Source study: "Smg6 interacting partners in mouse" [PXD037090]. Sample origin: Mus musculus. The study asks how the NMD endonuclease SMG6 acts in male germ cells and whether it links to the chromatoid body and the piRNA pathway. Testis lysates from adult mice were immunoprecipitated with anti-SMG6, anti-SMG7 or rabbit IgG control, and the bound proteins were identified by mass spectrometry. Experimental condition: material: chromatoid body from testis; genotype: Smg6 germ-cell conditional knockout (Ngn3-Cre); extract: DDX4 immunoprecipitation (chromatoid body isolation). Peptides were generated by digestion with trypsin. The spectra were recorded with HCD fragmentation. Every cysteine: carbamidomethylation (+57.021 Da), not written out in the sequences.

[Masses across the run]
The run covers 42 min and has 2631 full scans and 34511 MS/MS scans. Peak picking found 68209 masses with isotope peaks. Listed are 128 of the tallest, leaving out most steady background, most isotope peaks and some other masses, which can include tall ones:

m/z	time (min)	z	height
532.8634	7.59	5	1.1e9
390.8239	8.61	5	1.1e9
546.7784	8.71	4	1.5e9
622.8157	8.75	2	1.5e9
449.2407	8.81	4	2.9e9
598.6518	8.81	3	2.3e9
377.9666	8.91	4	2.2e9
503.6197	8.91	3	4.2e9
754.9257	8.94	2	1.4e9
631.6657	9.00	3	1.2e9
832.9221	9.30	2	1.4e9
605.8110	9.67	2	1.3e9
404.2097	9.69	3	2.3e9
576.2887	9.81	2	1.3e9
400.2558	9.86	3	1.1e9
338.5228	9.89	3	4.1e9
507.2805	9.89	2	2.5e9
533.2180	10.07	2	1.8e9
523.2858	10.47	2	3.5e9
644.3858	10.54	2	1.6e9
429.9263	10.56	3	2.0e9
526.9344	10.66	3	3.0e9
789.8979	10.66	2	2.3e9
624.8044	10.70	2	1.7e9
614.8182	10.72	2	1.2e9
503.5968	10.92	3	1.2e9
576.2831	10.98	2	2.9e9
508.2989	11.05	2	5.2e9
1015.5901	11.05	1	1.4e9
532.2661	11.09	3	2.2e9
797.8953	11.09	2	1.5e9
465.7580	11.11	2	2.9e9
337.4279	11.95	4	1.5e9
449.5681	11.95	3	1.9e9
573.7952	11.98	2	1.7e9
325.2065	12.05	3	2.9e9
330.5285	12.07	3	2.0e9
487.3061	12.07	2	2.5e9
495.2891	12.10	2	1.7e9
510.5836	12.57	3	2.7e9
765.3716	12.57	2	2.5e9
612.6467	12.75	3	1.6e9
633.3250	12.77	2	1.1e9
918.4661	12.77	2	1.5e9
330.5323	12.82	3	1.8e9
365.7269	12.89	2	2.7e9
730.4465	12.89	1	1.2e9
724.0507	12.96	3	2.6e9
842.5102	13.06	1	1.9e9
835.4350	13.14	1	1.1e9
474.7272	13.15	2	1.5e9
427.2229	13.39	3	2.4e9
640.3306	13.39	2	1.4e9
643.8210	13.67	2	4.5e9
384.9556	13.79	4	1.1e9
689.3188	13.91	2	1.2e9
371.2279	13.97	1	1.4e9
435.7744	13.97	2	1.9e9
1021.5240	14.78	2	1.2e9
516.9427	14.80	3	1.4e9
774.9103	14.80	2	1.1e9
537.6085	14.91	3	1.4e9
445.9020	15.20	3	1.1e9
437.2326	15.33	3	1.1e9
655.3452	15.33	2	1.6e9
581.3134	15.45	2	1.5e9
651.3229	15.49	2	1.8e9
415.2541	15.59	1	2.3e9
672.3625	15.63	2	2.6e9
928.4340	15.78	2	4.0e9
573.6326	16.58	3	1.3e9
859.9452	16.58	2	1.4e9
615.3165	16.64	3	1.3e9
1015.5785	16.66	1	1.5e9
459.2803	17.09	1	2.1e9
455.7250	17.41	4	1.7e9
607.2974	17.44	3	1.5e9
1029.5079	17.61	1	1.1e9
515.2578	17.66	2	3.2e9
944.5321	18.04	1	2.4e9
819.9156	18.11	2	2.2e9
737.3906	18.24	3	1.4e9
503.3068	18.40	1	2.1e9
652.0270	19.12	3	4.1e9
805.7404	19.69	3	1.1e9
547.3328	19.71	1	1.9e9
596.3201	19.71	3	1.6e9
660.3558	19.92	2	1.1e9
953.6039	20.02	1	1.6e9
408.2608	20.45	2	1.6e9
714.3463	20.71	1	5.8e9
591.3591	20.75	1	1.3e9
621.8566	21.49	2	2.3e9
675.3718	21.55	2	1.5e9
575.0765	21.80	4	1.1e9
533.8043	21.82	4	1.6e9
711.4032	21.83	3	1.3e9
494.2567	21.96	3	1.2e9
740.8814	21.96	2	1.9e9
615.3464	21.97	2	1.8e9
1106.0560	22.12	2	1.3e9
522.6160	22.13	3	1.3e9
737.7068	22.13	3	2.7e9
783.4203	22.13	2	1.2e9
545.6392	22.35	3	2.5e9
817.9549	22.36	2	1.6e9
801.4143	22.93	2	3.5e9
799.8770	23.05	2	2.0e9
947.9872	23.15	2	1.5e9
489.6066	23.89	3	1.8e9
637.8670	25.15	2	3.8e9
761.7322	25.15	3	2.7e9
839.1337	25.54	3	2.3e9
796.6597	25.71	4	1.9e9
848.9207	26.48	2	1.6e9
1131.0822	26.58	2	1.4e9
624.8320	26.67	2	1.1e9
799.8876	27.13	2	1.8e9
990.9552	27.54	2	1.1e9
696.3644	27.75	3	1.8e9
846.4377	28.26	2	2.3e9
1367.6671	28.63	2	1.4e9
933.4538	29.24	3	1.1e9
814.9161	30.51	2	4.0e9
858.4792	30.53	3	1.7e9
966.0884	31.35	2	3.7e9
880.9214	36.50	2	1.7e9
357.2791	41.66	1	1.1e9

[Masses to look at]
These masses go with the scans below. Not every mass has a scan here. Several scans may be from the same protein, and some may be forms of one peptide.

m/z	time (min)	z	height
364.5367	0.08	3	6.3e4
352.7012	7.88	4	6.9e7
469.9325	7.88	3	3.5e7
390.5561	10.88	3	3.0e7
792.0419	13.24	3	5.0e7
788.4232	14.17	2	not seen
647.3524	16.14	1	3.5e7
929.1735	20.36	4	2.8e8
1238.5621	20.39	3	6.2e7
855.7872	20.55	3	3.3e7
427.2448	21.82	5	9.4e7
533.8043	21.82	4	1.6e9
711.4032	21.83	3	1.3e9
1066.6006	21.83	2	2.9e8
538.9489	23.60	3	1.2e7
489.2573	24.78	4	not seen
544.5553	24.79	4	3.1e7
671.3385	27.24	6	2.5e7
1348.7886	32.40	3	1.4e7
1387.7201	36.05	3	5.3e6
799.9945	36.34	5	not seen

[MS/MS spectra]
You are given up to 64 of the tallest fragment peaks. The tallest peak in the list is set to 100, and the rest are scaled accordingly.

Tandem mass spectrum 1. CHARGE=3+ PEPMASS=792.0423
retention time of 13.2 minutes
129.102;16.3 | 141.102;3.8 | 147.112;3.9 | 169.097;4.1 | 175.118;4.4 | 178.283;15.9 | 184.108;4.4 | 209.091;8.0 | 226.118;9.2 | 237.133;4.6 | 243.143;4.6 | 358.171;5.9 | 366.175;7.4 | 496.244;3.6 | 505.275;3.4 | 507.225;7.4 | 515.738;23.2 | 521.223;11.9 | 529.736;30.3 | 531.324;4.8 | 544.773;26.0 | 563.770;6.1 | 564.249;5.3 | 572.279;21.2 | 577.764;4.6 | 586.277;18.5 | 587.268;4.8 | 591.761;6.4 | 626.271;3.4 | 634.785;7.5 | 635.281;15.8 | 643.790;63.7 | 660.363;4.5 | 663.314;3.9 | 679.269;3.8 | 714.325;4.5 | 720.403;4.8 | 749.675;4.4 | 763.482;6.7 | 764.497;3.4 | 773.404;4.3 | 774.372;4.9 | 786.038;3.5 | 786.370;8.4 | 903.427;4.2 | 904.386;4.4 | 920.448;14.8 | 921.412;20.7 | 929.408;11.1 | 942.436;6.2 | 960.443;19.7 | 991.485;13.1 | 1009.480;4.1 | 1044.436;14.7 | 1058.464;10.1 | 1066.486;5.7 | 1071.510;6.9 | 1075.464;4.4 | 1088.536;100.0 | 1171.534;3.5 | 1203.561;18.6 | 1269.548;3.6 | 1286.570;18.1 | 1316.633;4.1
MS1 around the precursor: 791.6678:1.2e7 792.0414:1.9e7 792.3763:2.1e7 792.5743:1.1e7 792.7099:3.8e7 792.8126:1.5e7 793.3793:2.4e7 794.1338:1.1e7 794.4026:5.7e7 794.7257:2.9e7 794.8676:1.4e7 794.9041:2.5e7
Potential peptides:
1) TLYETEVFSTDFSNVSAAQHK (60%)
Source protein: Thyroxine-binding globulin (Serpina7, P61939), if the peptide is right
Ion assignments: 129.102 -> y1-H2O, 147.112 -> y1, 358.171 -> internal-SAAQ, 544.773 -> y10++, 786.038 -> precursor-H2O+++, 786.370 -> precursor-NH3+++, 1071.510 -> y10-NH3, 1088.536 -> y10, 1171.534 -> b10, 1203.561 -> y11, 1286.570 -> b11

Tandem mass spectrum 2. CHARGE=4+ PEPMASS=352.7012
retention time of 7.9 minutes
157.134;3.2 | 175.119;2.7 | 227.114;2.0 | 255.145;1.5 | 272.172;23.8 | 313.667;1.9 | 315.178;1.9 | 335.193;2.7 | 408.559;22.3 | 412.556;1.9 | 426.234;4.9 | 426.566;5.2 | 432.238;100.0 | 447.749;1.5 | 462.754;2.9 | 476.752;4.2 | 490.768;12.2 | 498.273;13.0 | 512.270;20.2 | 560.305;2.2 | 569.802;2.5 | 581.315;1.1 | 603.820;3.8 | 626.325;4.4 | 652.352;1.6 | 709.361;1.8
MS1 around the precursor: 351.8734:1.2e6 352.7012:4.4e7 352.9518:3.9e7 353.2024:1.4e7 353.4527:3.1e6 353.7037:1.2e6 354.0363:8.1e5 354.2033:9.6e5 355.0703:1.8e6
Potential peptides:
1) LASRPTRPQEPR (99%)
Source protein: La-related protein 1 (Larp1, Q6ZQ58)
Ion assignments: 157.134 -> a2, 175.119 -> y1, 255.145 -> y2-NH3, 272.172 -> y2, 313.667 -> y5++, 315.178 -> internal-ASR, 408.559 -> y10+++, 432.238 -> y11+++, 490.768 -> y8++, 560.305 -> b10-NH3++, 603.820 -> y10-NH3++, 626.325 -> y5, 709.361 -> internal-PTRPQE

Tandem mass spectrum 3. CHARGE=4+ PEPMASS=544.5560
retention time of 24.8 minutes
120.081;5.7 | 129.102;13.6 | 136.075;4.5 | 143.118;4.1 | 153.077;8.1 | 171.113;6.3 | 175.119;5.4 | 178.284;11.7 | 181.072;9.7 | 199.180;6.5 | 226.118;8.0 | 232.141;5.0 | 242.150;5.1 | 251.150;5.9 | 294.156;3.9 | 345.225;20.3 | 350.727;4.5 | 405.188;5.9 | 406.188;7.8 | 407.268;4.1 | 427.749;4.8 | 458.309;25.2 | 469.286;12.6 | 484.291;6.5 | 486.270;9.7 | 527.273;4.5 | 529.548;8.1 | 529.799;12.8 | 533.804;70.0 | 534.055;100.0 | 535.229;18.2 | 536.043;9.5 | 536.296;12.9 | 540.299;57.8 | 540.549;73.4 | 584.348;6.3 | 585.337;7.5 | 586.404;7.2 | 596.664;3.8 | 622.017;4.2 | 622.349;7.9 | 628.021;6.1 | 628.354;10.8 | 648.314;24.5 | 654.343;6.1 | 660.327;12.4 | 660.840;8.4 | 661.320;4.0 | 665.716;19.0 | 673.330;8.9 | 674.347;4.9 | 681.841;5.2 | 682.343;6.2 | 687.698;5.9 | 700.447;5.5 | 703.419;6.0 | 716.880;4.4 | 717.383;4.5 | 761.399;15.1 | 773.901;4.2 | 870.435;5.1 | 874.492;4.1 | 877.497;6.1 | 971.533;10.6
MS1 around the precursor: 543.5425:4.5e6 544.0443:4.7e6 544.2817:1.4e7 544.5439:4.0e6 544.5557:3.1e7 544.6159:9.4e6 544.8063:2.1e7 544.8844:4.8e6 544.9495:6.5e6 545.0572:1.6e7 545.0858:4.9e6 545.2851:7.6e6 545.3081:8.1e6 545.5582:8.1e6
Potential peptides:
1) [Carbamyl]-HLQLAIRNDEELNKLLGR (85%)
Source protein: Histone H2A type 1-F (Hist1h2af, Q8CGP5) (or a close relative)
Ion assignments: 153.077 -> a1, 175.119 -> y1, 181.072 -> b1, 232.141 -> y2, 294.156 -> b2, 345.225 -> y3, 350.727 -> y6++, 405.188 -> b3-NH3, 407.268 -> y7++, 458.309 -> y4, 486.270 -> y12+++, 540.299 -> precursor-NH3++++, 540.549 -> precursor-NH3++++ 13C, 585.337 -> y15+++, 586.404 -> y5, 628.021 -> y16+++, 628.354 -> y16+++ 13C, 665.716 -> y17+++, 673.330 -> b11-NH3++, 681.841 -> b11++, 682.343 -> b11++ 13C, 700.447 -> y6, 877.497 -> y15++

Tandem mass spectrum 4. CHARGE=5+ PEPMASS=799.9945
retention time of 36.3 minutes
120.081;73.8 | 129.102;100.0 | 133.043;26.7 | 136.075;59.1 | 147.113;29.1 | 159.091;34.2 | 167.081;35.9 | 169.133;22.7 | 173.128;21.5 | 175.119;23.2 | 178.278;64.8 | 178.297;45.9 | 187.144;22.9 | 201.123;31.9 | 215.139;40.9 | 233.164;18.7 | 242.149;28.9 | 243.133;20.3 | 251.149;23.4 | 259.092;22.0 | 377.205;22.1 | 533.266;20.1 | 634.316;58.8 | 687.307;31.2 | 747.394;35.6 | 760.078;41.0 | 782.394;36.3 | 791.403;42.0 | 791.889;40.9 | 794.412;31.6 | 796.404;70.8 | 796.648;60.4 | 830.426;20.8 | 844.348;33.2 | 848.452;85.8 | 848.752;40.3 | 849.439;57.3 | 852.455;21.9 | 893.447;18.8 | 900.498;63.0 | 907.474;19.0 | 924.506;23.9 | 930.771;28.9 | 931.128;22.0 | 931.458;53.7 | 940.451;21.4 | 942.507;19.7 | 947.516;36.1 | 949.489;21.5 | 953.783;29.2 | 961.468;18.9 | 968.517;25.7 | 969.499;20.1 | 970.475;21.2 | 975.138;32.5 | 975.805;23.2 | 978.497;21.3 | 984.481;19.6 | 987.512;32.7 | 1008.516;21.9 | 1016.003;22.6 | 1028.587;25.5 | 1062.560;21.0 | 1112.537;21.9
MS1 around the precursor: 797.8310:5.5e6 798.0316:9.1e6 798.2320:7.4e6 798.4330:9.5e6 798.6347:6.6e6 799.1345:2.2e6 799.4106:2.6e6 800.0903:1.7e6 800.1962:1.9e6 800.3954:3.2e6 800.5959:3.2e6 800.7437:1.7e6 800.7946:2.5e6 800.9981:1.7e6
Potential peptides:
1) IAHLAQIEDDRAAMVISWHLASDMDCVVTLTTDAAR (60%)
Source protein: Structural maintenance of chromosomes flexible hinge domain-containing protein 1 (Smchd1, Q6P5D8), if the peptide is right
Ion assignments: 133.043 -> imm. C(cam), 159.091 -> imm. W, 175.119 -> y1, 533.266 -> y5, 634.316 -> y6, 747.394 -> y7, 796.404 -> precursor-H2O^5, 830.426 -> y8-H2O, 848.452 -> y8, 848.752 -> b23+++, 930.771 -> b25+++, 947.516 -> y9, 1028.587 -> y10-H2O

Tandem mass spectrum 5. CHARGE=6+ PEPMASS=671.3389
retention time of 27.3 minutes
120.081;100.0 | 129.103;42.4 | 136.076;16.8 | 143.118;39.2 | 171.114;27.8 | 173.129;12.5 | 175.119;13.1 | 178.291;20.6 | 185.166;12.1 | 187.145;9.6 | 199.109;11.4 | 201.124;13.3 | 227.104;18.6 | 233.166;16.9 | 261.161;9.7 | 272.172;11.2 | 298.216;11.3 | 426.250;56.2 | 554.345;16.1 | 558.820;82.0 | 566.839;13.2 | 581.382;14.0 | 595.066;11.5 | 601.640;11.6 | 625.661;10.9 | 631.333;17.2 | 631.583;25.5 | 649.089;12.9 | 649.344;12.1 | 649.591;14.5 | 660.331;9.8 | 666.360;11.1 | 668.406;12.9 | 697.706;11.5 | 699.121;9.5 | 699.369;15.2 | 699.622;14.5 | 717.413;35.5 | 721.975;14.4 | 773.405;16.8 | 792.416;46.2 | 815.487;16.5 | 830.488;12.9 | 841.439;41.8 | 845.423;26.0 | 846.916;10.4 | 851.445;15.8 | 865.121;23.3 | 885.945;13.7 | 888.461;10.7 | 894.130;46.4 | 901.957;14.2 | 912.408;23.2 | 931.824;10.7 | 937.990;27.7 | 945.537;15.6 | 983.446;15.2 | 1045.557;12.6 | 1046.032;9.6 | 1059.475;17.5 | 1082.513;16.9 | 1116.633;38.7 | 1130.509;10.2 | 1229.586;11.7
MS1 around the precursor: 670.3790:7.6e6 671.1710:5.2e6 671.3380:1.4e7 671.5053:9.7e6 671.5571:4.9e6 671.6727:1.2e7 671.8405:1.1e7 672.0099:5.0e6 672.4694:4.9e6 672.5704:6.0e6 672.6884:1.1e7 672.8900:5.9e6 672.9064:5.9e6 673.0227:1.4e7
Potential peptides:
1) VASILHDDCAFLSAFGDLSKPERYNGDNVIYKPPGR at M+1 (90%)
Source protein: Endoplasmic reticulum resident protein 44 (Erp44, Q9D1Q6)
Ion assignments: 120.081 -> imm. F, 136.076 -> imm. Y, 143.118 -> a2, 171.114 -> b2, 173.129 -> internal-SI-CO, 175.119 -> y1, 199.109 -> internal-PE-CO, 201.124 -> internal-SI, 227.104 -> internal-PE, 233.166 -> internal-FL-CO, 261.161 -> internal-FL, 426.250 -> y4, 554.345 -> y5, 625.661 -> y16+++, 717.413 -> y6, 773.405 -> y20+++, 792.416 -> y21+++, 830.488 -> y7, 841.439 -> y22+++, 851.445 -> b8, 865.121 -> y23+++, 894.130 -> y24+++, 931.824 -> y25+++, 937.990 -> y16++, 1045.557 -> y18++, 1082.513 -> b10, 1229.586 -> b11

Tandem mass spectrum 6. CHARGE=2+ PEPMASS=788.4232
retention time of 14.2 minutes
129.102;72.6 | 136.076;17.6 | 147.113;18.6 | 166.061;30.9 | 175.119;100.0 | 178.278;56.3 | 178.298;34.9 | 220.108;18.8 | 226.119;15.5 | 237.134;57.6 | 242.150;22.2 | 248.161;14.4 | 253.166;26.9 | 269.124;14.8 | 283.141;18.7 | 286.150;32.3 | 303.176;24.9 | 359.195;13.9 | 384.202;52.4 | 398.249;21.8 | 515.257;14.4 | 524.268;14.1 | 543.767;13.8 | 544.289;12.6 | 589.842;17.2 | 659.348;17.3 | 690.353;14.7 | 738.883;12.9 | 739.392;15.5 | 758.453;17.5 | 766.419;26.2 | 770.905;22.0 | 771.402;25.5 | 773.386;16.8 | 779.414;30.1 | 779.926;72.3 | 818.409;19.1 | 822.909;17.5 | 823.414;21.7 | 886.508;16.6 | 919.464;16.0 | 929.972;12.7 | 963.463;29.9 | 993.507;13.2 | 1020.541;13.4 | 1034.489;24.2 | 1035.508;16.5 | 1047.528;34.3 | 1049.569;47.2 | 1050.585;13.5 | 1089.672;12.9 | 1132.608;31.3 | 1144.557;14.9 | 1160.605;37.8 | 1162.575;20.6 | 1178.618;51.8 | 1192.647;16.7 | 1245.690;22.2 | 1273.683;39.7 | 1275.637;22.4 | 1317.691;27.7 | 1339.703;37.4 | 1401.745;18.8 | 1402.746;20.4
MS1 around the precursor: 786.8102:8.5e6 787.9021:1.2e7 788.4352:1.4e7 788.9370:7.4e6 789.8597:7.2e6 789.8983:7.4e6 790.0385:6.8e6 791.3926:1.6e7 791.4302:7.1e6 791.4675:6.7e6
Potential peptides:
1) VHFITDTLSKGETK (90%)
Source protein: DNA polymerase beta (Polb, Q8K409)
Ion assignments: 129.102 -> y1-H2O, 147.113 -> y1, 237.134 -> b2, 248.161 -> y2, 359.195 -> y3-H2O, 384.202 -> b3, 738.883 -> y13++, 779.414 -> precursor-H2O++, 1192.647 -> y11, 1339.703 -> y12
Likely co-fragmented peptide: GAIREYQTQLIQR [z=2] - 175.119 -> y1, 242.150 -> b3, 303.176 -> y2, 398.249 -> b4, 690.353 -> b6, 758.453 -> y6, 818.409 -> b7, 886.508 -> y7, 919.464 -> b8, 1049.569 -> y8, 1160.605 -> b10, 1178.618 -> y9, 1273.683 -> b11, 1401.745 -> b12

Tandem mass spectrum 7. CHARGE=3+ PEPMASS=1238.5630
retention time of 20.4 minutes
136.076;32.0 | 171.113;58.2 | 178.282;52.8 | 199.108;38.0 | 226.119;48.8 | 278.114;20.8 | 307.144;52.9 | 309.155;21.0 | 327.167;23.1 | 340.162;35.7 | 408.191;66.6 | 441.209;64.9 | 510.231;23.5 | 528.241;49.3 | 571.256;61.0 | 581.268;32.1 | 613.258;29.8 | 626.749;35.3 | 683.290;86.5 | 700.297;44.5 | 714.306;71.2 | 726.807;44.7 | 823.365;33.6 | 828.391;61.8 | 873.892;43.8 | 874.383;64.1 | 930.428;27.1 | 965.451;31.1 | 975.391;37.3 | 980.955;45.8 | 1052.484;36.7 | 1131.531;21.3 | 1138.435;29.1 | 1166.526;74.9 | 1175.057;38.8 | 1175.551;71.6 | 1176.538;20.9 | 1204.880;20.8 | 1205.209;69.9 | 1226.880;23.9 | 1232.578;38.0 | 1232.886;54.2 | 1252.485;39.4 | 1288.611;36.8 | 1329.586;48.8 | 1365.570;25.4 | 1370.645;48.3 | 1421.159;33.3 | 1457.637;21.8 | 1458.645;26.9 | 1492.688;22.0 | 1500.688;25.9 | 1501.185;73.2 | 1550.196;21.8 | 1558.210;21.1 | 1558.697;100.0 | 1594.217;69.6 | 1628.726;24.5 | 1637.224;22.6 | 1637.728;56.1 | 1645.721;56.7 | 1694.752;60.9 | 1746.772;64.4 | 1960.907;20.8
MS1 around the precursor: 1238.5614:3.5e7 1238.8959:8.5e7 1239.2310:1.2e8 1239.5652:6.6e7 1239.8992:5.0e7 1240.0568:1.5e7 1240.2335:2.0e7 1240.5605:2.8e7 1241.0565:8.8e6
Potential peptides:
1) TPQNSADCTYNLSSTLTLTSTQYNSHKEYTCK (99%)
Ion assignments: 136.076 -> imm. Y, 171.113 -> a2, 199.108 -> b2, 226.119 -> internal-PQ, 278.114 -> internal-YN, 307.144 -> y2, 309.155 -> b3-H2O, 327.167 -> b3, 340.162 -> internal-PQN, 408.191 -> y3, 441.209 -> b4, 510.231 -> b5-H2O, 528.241 -> b5, 571.256 -> y4, 581.268 -> b6-H2O, 613.258 -> internal-PQNSAD, 700.297 -> y5, 714.306 -> b7, 823.365 -> y13++, 828.391 -> y6, 873.892 -> y14++, 930.428 -> y15++, 965.451 -> y7, 975.391 -> b9, 980.955 -> y16++, 1052.484 -> y8, 1131.531 -> y19++, 1138.435 -> b10, 1166.526 -> y9, 1175.057 -> y20++, 1175.551 -> y20++ 13C, 1204.880 -> y31+++, 1205.209 -> y31+++ 13C, 1232.886 -> precursor-NH3+++, 1252.485 -> b11, 1288.611 -> y22++, 1329.586 -> y10, 1365.570 -> b12, 1457.637 -> y11, 1458.645 -> y11 13C, 1500.688 -> y25++, 1501.185 -> y25++ 13C, 1558.210 -> y26++, 1558.697 -> y12, 1637.224 -> y28++, 1637.728 -> y28++ 13C, 1645.721 -> y13, 1746.772 -> y14, 1960.907 -> y16

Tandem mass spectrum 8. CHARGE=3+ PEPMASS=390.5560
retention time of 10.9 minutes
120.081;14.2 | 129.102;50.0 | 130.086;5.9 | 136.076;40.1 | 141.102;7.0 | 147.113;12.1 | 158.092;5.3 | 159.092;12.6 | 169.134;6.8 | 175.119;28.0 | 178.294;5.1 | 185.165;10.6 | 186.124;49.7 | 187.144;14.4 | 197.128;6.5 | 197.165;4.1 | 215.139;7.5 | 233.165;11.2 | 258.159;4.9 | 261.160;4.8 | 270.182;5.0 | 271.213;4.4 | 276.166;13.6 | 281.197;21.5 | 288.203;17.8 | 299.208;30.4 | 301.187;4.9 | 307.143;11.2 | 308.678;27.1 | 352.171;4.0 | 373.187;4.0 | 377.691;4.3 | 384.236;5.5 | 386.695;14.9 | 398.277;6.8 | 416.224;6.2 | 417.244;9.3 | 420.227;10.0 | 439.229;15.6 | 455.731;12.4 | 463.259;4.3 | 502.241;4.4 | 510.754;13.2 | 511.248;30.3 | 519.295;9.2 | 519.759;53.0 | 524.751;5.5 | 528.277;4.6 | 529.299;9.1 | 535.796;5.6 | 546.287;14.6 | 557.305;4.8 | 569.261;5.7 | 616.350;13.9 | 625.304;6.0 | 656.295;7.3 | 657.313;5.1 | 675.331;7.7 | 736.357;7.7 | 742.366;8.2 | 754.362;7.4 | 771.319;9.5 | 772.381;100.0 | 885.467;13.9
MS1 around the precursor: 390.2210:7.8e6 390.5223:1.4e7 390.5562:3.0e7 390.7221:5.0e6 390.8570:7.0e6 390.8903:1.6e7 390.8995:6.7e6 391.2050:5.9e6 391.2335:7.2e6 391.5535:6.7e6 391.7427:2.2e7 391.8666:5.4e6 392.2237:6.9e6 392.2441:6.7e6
Potential peptides:
1) VGKIPEEEIR (99%)
Source protein: SH3-domain GRB2-like 3 (Sh3gl3, A0A0R4J0B8)
Ion assignments: 129.102 -> a2, 158.092 -> y1-NH3, 175.119 -> y1, 288.203 -> y2, 299.208 -> internal-GKI, 377.691 -> y6-H2O++, 386.695 -> y6++, 398.277 -> b4, 417.244 -> y3, 528.277 -> y4-H2O, 535.796 -> y9++, 546.287 -> y4, 657.313 -> y5-H2O, 675.331 -> y5, 772.381 -> y6, 885.467 -> y7

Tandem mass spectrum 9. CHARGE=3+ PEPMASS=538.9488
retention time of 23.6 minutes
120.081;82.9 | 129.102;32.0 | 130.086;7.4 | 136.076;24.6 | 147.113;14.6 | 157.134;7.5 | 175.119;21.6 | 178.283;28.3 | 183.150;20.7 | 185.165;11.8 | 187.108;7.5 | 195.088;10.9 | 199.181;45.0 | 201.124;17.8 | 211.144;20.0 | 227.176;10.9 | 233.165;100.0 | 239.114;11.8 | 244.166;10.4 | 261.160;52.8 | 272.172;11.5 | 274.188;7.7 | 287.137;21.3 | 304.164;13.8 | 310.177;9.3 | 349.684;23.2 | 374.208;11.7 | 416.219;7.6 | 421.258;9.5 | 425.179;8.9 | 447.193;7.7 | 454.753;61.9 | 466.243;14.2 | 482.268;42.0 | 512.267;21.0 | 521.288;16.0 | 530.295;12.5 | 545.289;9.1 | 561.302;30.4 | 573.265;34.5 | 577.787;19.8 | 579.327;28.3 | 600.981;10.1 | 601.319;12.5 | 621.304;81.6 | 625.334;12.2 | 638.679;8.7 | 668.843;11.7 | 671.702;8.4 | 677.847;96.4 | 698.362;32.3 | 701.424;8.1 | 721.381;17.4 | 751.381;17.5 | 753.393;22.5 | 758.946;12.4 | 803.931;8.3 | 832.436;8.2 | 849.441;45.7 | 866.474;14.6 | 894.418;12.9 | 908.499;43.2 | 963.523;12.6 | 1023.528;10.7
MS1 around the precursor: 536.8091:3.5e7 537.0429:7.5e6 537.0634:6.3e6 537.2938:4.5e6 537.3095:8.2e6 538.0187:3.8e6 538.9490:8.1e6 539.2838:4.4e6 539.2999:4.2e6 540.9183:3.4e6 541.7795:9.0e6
Potential peptides:
1) LFLSMDPIHGEISR (99%)
Source protein: Midasin (Mdn1, A2ANY6)
Ion assignments: 120.081 -> imm. F, 175.119 -> y1, 183.150 -> internal-PI-CO, 195.088 -> internal-HG, 201.124 -> internal-LS, 211.144 -> internal-PI, 233.165 -> a2, 261.160 -> b2, 349.684 -> y6++, 447.193 -> internal-LSMD, 454.753 -> y8++, 512.267 -> y9++, 561.302 -> y5, 577.787 -> y10++, 621.304 -> y11++, 668.843 -> y12-H2O++, 677.847 -> y12++, 698.362 -> y6, 751.381 -> y13++, 908.499 -> y8, 1023.528 -> y9

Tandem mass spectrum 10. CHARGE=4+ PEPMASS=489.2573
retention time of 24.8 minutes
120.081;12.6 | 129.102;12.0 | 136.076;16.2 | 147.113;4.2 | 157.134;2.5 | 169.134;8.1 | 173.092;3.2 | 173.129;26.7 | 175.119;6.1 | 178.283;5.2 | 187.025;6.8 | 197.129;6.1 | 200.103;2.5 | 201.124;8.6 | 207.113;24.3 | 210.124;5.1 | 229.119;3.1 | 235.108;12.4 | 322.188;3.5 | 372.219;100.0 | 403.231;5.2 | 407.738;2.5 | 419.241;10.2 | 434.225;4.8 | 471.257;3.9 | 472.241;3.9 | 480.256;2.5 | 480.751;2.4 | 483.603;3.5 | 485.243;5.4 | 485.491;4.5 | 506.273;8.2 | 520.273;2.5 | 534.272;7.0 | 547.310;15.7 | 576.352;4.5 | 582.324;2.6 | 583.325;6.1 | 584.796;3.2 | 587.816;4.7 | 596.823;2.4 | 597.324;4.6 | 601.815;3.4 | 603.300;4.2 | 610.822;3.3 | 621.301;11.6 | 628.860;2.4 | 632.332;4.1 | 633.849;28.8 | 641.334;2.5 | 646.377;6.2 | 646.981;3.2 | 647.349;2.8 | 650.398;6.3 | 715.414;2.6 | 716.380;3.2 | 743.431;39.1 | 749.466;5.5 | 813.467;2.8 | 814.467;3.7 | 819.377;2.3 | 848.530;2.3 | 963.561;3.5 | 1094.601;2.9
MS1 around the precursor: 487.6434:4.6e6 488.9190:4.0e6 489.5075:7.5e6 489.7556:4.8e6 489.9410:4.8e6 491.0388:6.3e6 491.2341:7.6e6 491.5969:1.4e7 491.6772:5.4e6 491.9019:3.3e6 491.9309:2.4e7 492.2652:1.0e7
Potential peptides:
1) EGKPEKFSFGLLDSPFR (90%)
Source protein: Structural maintenance of chromosomes flexible hinge domain-containing protein 1 (Smchd1, Q6P5D8)
Ion assignments: 120.081 -> imm. F, 175.119 -> y1, 210.124 -> y3++, 322.188 -> y2, 419.241 -> y3, 506.273 -> y4, 601.815 -> b11-H2O++, 610.822 -> b11++, 621.301 -> y5, 716.380 -> y6-H2O

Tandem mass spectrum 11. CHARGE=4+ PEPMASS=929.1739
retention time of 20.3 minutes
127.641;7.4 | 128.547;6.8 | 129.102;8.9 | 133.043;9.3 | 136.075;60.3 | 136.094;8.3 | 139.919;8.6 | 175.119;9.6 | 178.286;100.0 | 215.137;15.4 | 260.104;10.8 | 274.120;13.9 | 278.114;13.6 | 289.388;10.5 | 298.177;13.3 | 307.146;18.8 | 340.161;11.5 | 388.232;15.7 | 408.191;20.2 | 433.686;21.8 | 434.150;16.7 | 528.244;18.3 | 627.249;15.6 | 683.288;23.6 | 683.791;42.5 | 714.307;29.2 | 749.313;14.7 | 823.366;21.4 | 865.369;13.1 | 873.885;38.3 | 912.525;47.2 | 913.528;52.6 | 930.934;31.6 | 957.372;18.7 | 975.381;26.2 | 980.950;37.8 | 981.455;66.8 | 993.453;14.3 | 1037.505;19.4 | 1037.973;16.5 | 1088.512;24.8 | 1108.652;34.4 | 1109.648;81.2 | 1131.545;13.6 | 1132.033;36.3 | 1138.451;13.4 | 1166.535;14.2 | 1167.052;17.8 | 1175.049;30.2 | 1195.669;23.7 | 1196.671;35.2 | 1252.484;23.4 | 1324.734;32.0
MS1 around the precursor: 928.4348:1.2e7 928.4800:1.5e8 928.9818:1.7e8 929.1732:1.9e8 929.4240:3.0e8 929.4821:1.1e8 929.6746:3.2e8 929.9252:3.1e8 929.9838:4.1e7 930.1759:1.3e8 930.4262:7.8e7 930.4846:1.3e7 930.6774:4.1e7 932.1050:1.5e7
Same neutral mass as scan 7, in a different charge state and at about the same time. The peaks in common include that scan's y2, y3, y9, y13++, y14++, y16++, y19++ and y20++.
Potential peptides:
1) TPQNSADCTYNLSSTLTLTSTQYNSHKEYTCK (90%)
Ion assignments: 129.102 -> y1-H2O, 133.043 -> imm. C(cam), 136.075 -> imm. Y, 307.146 -> y2, 340.161 -> internal-PQN, 408.191 -> y3, 528.244 -> b5, 714.307 -> b7, 823.366 -> y13++, 865.369 -> y14-NH3++, 873.885 -> y14++, 957.372 -> b9-H2O, 975.381 -> b9, 980.950 -> y16++, 981.455 -> y16++ 13C, 1037.505 -> y17++, 1131.545 -> y19++, 1138.451 -> b10, 1166.535 -> y9, 1175.049 -> y20++, 1252.484 -> b11
Likely co-fragmented peptide: LCCVQSPVPSQVINVR [z=2] - 175.119 -> y1, 274.120 -> b2, 388.232 -> y3, 434.150 -> b3, 912.525 -> y8, 1108.652 -> y10

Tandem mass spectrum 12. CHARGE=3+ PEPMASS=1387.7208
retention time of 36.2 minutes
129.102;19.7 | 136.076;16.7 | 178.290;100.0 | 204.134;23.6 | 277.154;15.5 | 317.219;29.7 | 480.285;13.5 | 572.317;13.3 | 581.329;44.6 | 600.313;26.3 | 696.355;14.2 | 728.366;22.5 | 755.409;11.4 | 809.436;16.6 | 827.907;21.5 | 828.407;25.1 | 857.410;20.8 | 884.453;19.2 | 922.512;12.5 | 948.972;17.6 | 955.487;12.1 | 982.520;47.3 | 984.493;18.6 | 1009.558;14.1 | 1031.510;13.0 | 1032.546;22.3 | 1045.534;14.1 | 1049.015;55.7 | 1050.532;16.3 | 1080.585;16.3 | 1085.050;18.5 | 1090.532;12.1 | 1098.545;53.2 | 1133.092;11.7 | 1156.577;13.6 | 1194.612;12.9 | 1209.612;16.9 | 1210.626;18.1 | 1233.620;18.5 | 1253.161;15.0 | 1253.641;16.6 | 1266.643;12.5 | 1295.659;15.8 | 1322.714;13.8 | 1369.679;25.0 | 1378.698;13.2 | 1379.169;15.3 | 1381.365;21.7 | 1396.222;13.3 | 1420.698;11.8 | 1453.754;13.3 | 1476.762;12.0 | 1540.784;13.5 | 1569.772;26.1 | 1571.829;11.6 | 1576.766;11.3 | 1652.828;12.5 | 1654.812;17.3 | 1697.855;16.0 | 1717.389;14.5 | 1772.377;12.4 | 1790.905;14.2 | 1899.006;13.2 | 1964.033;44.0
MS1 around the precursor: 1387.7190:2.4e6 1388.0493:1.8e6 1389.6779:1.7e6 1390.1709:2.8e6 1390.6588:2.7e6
Potential peptides: no peptide assigned

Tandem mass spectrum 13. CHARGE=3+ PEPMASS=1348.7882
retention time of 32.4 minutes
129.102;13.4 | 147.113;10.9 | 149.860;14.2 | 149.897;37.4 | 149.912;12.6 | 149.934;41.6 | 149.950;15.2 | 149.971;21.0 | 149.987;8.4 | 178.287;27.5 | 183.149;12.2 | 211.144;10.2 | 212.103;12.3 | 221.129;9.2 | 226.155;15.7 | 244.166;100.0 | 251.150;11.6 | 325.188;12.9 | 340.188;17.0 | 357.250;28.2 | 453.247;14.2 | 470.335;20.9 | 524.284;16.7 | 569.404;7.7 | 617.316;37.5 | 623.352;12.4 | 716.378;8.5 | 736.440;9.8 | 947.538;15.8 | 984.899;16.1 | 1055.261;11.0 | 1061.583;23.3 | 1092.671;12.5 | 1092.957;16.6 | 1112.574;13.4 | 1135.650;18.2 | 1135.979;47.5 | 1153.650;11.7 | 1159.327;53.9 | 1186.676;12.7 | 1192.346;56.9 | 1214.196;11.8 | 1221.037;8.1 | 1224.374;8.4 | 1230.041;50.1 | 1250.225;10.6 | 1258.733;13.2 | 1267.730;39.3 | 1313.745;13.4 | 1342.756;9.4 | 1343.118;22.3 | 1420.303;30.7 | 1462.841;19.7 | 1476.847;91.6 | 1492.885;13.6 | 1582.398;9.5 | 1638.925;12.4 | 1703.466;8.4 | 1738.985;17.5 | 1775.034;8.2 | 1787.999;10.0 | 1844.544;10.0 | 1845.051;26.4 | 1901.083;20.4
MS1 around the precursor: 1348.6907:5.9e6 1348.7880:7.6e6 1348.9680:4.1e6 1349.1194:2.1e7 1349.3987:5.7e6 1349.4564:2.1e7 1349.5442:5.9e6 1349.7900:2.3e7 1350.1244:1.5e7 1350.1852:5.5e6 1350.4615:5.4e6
Potential peptides:
1) HLQLAIRNDEELNKLLGRVTIAQGGVLPNIQAVLLPK (40%)
Source protein: Histone H2A type 1-F (Hist1h2af, Q8CGP5) (or a close relative), if the peptide is right
Ion assignments: 129.102 -> y1-H2O, 147.113 -> y1, 226.155 -> y2-H2O, 244.166 -> y2, 251.150 -> b2, 325.188 -> internal-LPN, 357.250 -> y3, 453.247 -> internal-PNIQ, 470.335 -> y4, 524.284 -> internal-PNIQA, 569.404 -> y5, 623.352 -> internal-PNIQAV, 1061.583 -> b9, 1092.671 -> y10, 1214.196 -> b21++, 1313.745 -> b23++, 1343.118 -> precursor-NH3+++, 1420.303 -> b26++, 1476.847 -> b27++, 1582.398 -> b29++, 1638.925 -> b30++, 1787.999 -> b15, 1844.544 -> b34++, 1845.051 -> b34++ 13C, 1901.083 -> b16

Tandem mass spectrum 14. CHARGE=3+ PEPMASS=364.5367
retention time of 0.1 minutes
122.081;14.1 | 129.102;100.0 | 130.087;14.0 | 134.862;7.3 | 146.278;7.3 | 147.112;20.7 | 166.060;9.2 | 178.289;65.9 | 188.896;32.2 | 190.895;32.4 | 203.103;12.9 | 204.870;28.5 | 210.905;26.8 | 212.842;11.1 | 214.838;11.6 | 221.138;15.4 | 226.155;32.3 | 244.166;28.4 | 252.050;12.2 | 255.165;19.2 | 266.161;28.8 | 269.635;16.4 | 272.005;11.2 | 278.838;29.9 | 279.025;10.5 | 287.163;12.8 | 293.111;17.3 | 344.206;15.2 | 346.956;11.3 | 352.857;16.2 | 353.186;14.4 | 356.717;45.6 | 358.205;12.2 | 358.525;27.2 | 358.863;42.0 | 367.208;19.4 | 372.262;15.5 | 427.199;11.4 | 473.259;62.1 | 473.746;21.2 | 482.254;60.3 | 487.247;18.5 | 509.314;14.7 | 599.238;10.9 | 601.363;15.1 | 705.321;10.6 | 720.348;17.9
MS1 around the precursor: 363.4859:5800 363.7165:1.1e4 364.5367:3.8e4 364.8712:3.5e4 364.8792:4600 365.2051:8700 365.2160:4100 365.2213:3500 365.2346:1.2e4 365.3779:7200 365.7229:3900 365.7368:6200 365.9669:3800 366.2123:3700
Potential peptides:
1) KTESHHKPK (99%)
Source protein: Histone H2A type 1-F (Hist1h2af, Q8CGP5)
Ion assignments: 129.102 -> y1-H2O, 130.087 -> y1-NH3, 147.112 -> y1, 226.155 -> y2-H2O, 244.166 -> y2, 255.165 -> y4++, 358.205 -> y6-H2O++, 358.863 -> precursor-NH3+++, 367.208 -> y6++, 372.262 -> y3, 473.746 -> y8-NH3++, 482.254 -> y8++, 509.314 -> y4, 720.348 -> b6

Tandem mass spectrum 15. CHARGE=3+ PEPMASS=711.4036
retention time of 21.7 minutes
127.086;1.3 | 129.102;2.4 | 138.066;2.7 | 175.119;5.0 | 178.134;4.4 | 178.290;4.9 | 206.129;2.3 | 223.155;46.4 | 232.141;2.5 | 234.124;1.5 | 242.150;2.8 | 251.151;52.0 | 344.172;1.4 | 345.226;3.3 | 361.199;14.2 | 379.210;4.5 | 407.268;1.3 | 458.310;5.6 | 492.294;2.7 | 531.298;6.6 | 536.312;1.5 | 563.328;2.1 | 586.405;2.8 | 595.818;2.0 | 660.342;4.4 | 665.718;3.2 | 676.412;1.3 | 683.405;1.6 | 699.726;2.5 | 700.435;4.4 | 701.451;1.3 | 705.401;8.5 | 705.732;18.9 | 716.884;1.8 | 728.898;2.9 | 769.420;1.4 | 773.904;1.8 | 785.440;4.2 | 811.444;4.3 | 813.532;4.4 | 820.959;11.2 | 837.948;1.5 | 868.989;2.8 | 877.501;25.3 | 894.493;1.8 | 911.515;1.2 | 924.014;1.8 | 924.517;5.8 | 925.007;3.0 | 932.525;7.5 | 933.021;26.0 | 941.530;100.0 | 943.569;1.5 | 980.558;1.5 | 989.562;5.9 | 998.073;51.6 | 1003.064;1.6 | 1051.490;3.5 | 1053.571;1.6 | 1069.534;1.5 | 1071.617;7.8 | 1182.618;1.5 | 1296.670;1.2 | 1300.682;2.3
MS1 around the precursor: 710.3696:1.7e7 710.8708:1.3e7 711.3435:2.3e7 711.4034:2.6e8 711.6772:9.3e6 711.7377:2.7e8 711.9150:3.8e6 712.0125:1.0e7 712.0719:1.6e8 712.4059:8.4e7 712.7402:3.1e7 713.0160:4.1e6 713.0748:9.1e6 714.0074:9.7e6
Against scan 3, the neutral mass is about 43.01 Da lighter. The peaks in common include scan 3's y1, y2, y3, y4, y5, y7++, y15++ and y17+++. Moved by the same mass, divided by the ion's charge: scan 3's b2 to 251.151, b11++ to 660.342.
Potential peptides:
1) HLQLAIRNDEELNKLLGR (99%)
Source protein: Histone H2A type 1-F (Hist1h2af, Q8CGP5) (or a close relative)
Ion assignments: 175.119 -> y1, 223.155 -> a2, 232.141 -> y2, 242.150 -> internal-LQ, 251.151 -> b2, 345.226 -> y3, 361.199 -> b3-H2O, 379.210 -> b3, 407.268 -> y7++, 458.310 -> y4, 492.294 -> b4, 531.298 -> b9++, 536.312 -> y9++, 563.328 -> b5, 586.405 -> y5, 595.818 -> b10++, 660.342 -> b11++, 665.718 -> y17+++, 676.412 -> b6, 705.401 -> precursor-H2O+++, 705.732 -> precursor-NH3+++, 716.884 -> b12++, 728.898 -> y12++, 773.904 -> b13++, 785.440 -> y13++, 813.532 -> y7, 820.959 -> y14++, 837.948 -> b14++, 868.989 -> y15-NH3++, 877.501 -> y15++, 894.493 -> b15++, 932.525 -> y16-H2O++, 933.021 -> y16-NH3++, 941.530 -> y16++, 989.562 -> y17-NH3++, 998.073 -> y17++, 1071.617 -> y9, 1300.682 -> y11

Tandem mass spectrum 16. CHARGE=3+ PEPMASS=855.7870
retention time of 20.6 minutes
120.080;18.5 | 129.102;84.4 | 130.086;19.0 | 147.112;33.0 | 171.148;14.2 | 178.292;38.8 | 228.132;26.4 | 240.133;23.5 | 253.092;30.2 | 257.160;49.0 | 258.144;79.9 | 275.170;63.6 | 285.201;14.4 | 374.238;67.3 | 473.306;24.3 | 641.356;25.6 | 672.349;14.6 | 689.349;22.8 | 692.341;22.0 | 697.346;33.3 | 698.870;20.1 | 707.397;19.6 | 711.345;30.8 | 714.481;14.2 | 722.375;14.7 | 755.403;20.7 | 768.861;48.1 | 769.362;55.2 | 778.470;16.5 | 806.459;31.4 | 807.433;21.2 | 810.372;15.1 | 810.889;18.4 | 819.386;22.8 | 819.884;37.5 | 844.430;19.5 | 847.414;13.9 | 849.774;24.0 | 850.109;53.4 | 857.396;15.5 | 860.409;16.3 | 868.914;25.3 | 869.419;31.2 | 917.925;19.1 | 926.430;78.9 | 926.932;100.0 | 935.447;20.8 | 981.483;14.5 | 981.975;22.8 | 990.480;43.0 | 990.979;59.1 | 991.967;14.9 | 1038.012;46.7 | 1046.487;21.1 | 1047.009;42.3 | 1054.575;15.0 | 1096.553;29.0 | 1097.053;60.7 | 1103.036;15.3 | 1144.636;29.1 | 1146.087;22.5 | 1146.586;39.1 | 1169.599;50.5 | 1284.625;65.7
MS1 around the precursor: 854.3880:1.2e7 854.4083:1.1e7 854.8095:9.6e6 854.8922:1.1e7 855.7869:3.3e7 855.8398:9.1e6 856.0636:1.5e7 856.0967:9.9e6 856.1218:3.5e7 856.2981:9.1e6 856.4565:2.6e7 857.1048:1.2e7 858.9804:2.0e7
Potential peptides: no confident match

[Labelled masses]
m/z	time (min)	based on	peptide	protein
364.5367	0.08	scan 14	KTESHHKPK	Hist1h2af
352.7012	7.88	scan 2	LASRPTRPQEPR	Larp1
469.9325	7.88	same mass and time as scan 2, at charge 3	LASRPTRPQEPR	Larp1
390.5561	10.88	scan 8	VGKIPEEEIR	Sh3gl3
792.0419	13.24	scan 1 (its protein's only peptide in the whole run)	TLYETEVFSTDFSNVSAAQHK (uncertain)	Serpina7, if the peptide is right (rests on one peptide)
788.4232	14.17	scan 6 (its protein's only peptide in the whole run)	VHFITDTLSKGETK	Polb (rests on one peptide)
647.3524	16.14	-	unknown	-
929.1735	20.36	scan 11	TPQNSADCTYNLSSTLTLTSTQYNSHKEYTCK	-
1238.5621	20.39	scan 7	TPQNSADCTYNLSSTLTLTSTQYNSHKEYTCK	-
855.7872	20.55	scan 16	unknown	-
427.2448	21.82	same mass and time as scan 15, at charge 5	HLQLAIRNDEELNKLLGR	Hist1h2af (or a close relative)
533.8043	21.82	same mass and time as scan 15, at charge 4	HLQLAIRNDEELNKLLGR	Hist1h2af (or a close relative)
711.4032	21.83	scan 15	HLQLAIRNDEELNKLLGR	Hist1h2af (or a close relative)
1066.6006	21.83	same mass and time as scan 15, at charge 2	HLQLAIRNDEELNKLLGR	Hist1h2af (or a close relative)
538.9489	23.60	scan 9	LFLSMDPIHGEISR	Mdn1
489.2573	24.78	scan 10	EGKPEKFSFGLLDSPFR	Smchd1
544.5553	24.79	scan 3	[Carbamyl]-HLQLAIRNDEELNKLLGR	Hist1h2af (or a close relative)
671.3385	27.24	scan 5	VASILHDDCAFLSAFGDLSKPERYNGDNVIYKPPGR at M+1	Erp44
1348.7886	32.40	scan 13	HLQLAIRNDEELNKLLGRVTIAQGGVLPNIQAVLLPK (only a guess)	Hist1h2af (or a close relative), if the peptide is right
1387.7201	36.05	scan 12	unknown	-
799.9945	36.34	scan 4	IAHLAQIEDDRAAMVISWHLASDMDCVVTLTTDAAR (uncertain)	Smchd1, if the peptide is right

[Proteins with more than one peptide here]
- Scans 3, 14 and 15: 2 peptides of Histone H2A type 1-F (Hist1h2af, Q8CGP5). These scans cover residues 83-100 and 120-128 of its 130 residues. 1 of the peptides could also come from a close relative. Scan 13 may belong here too.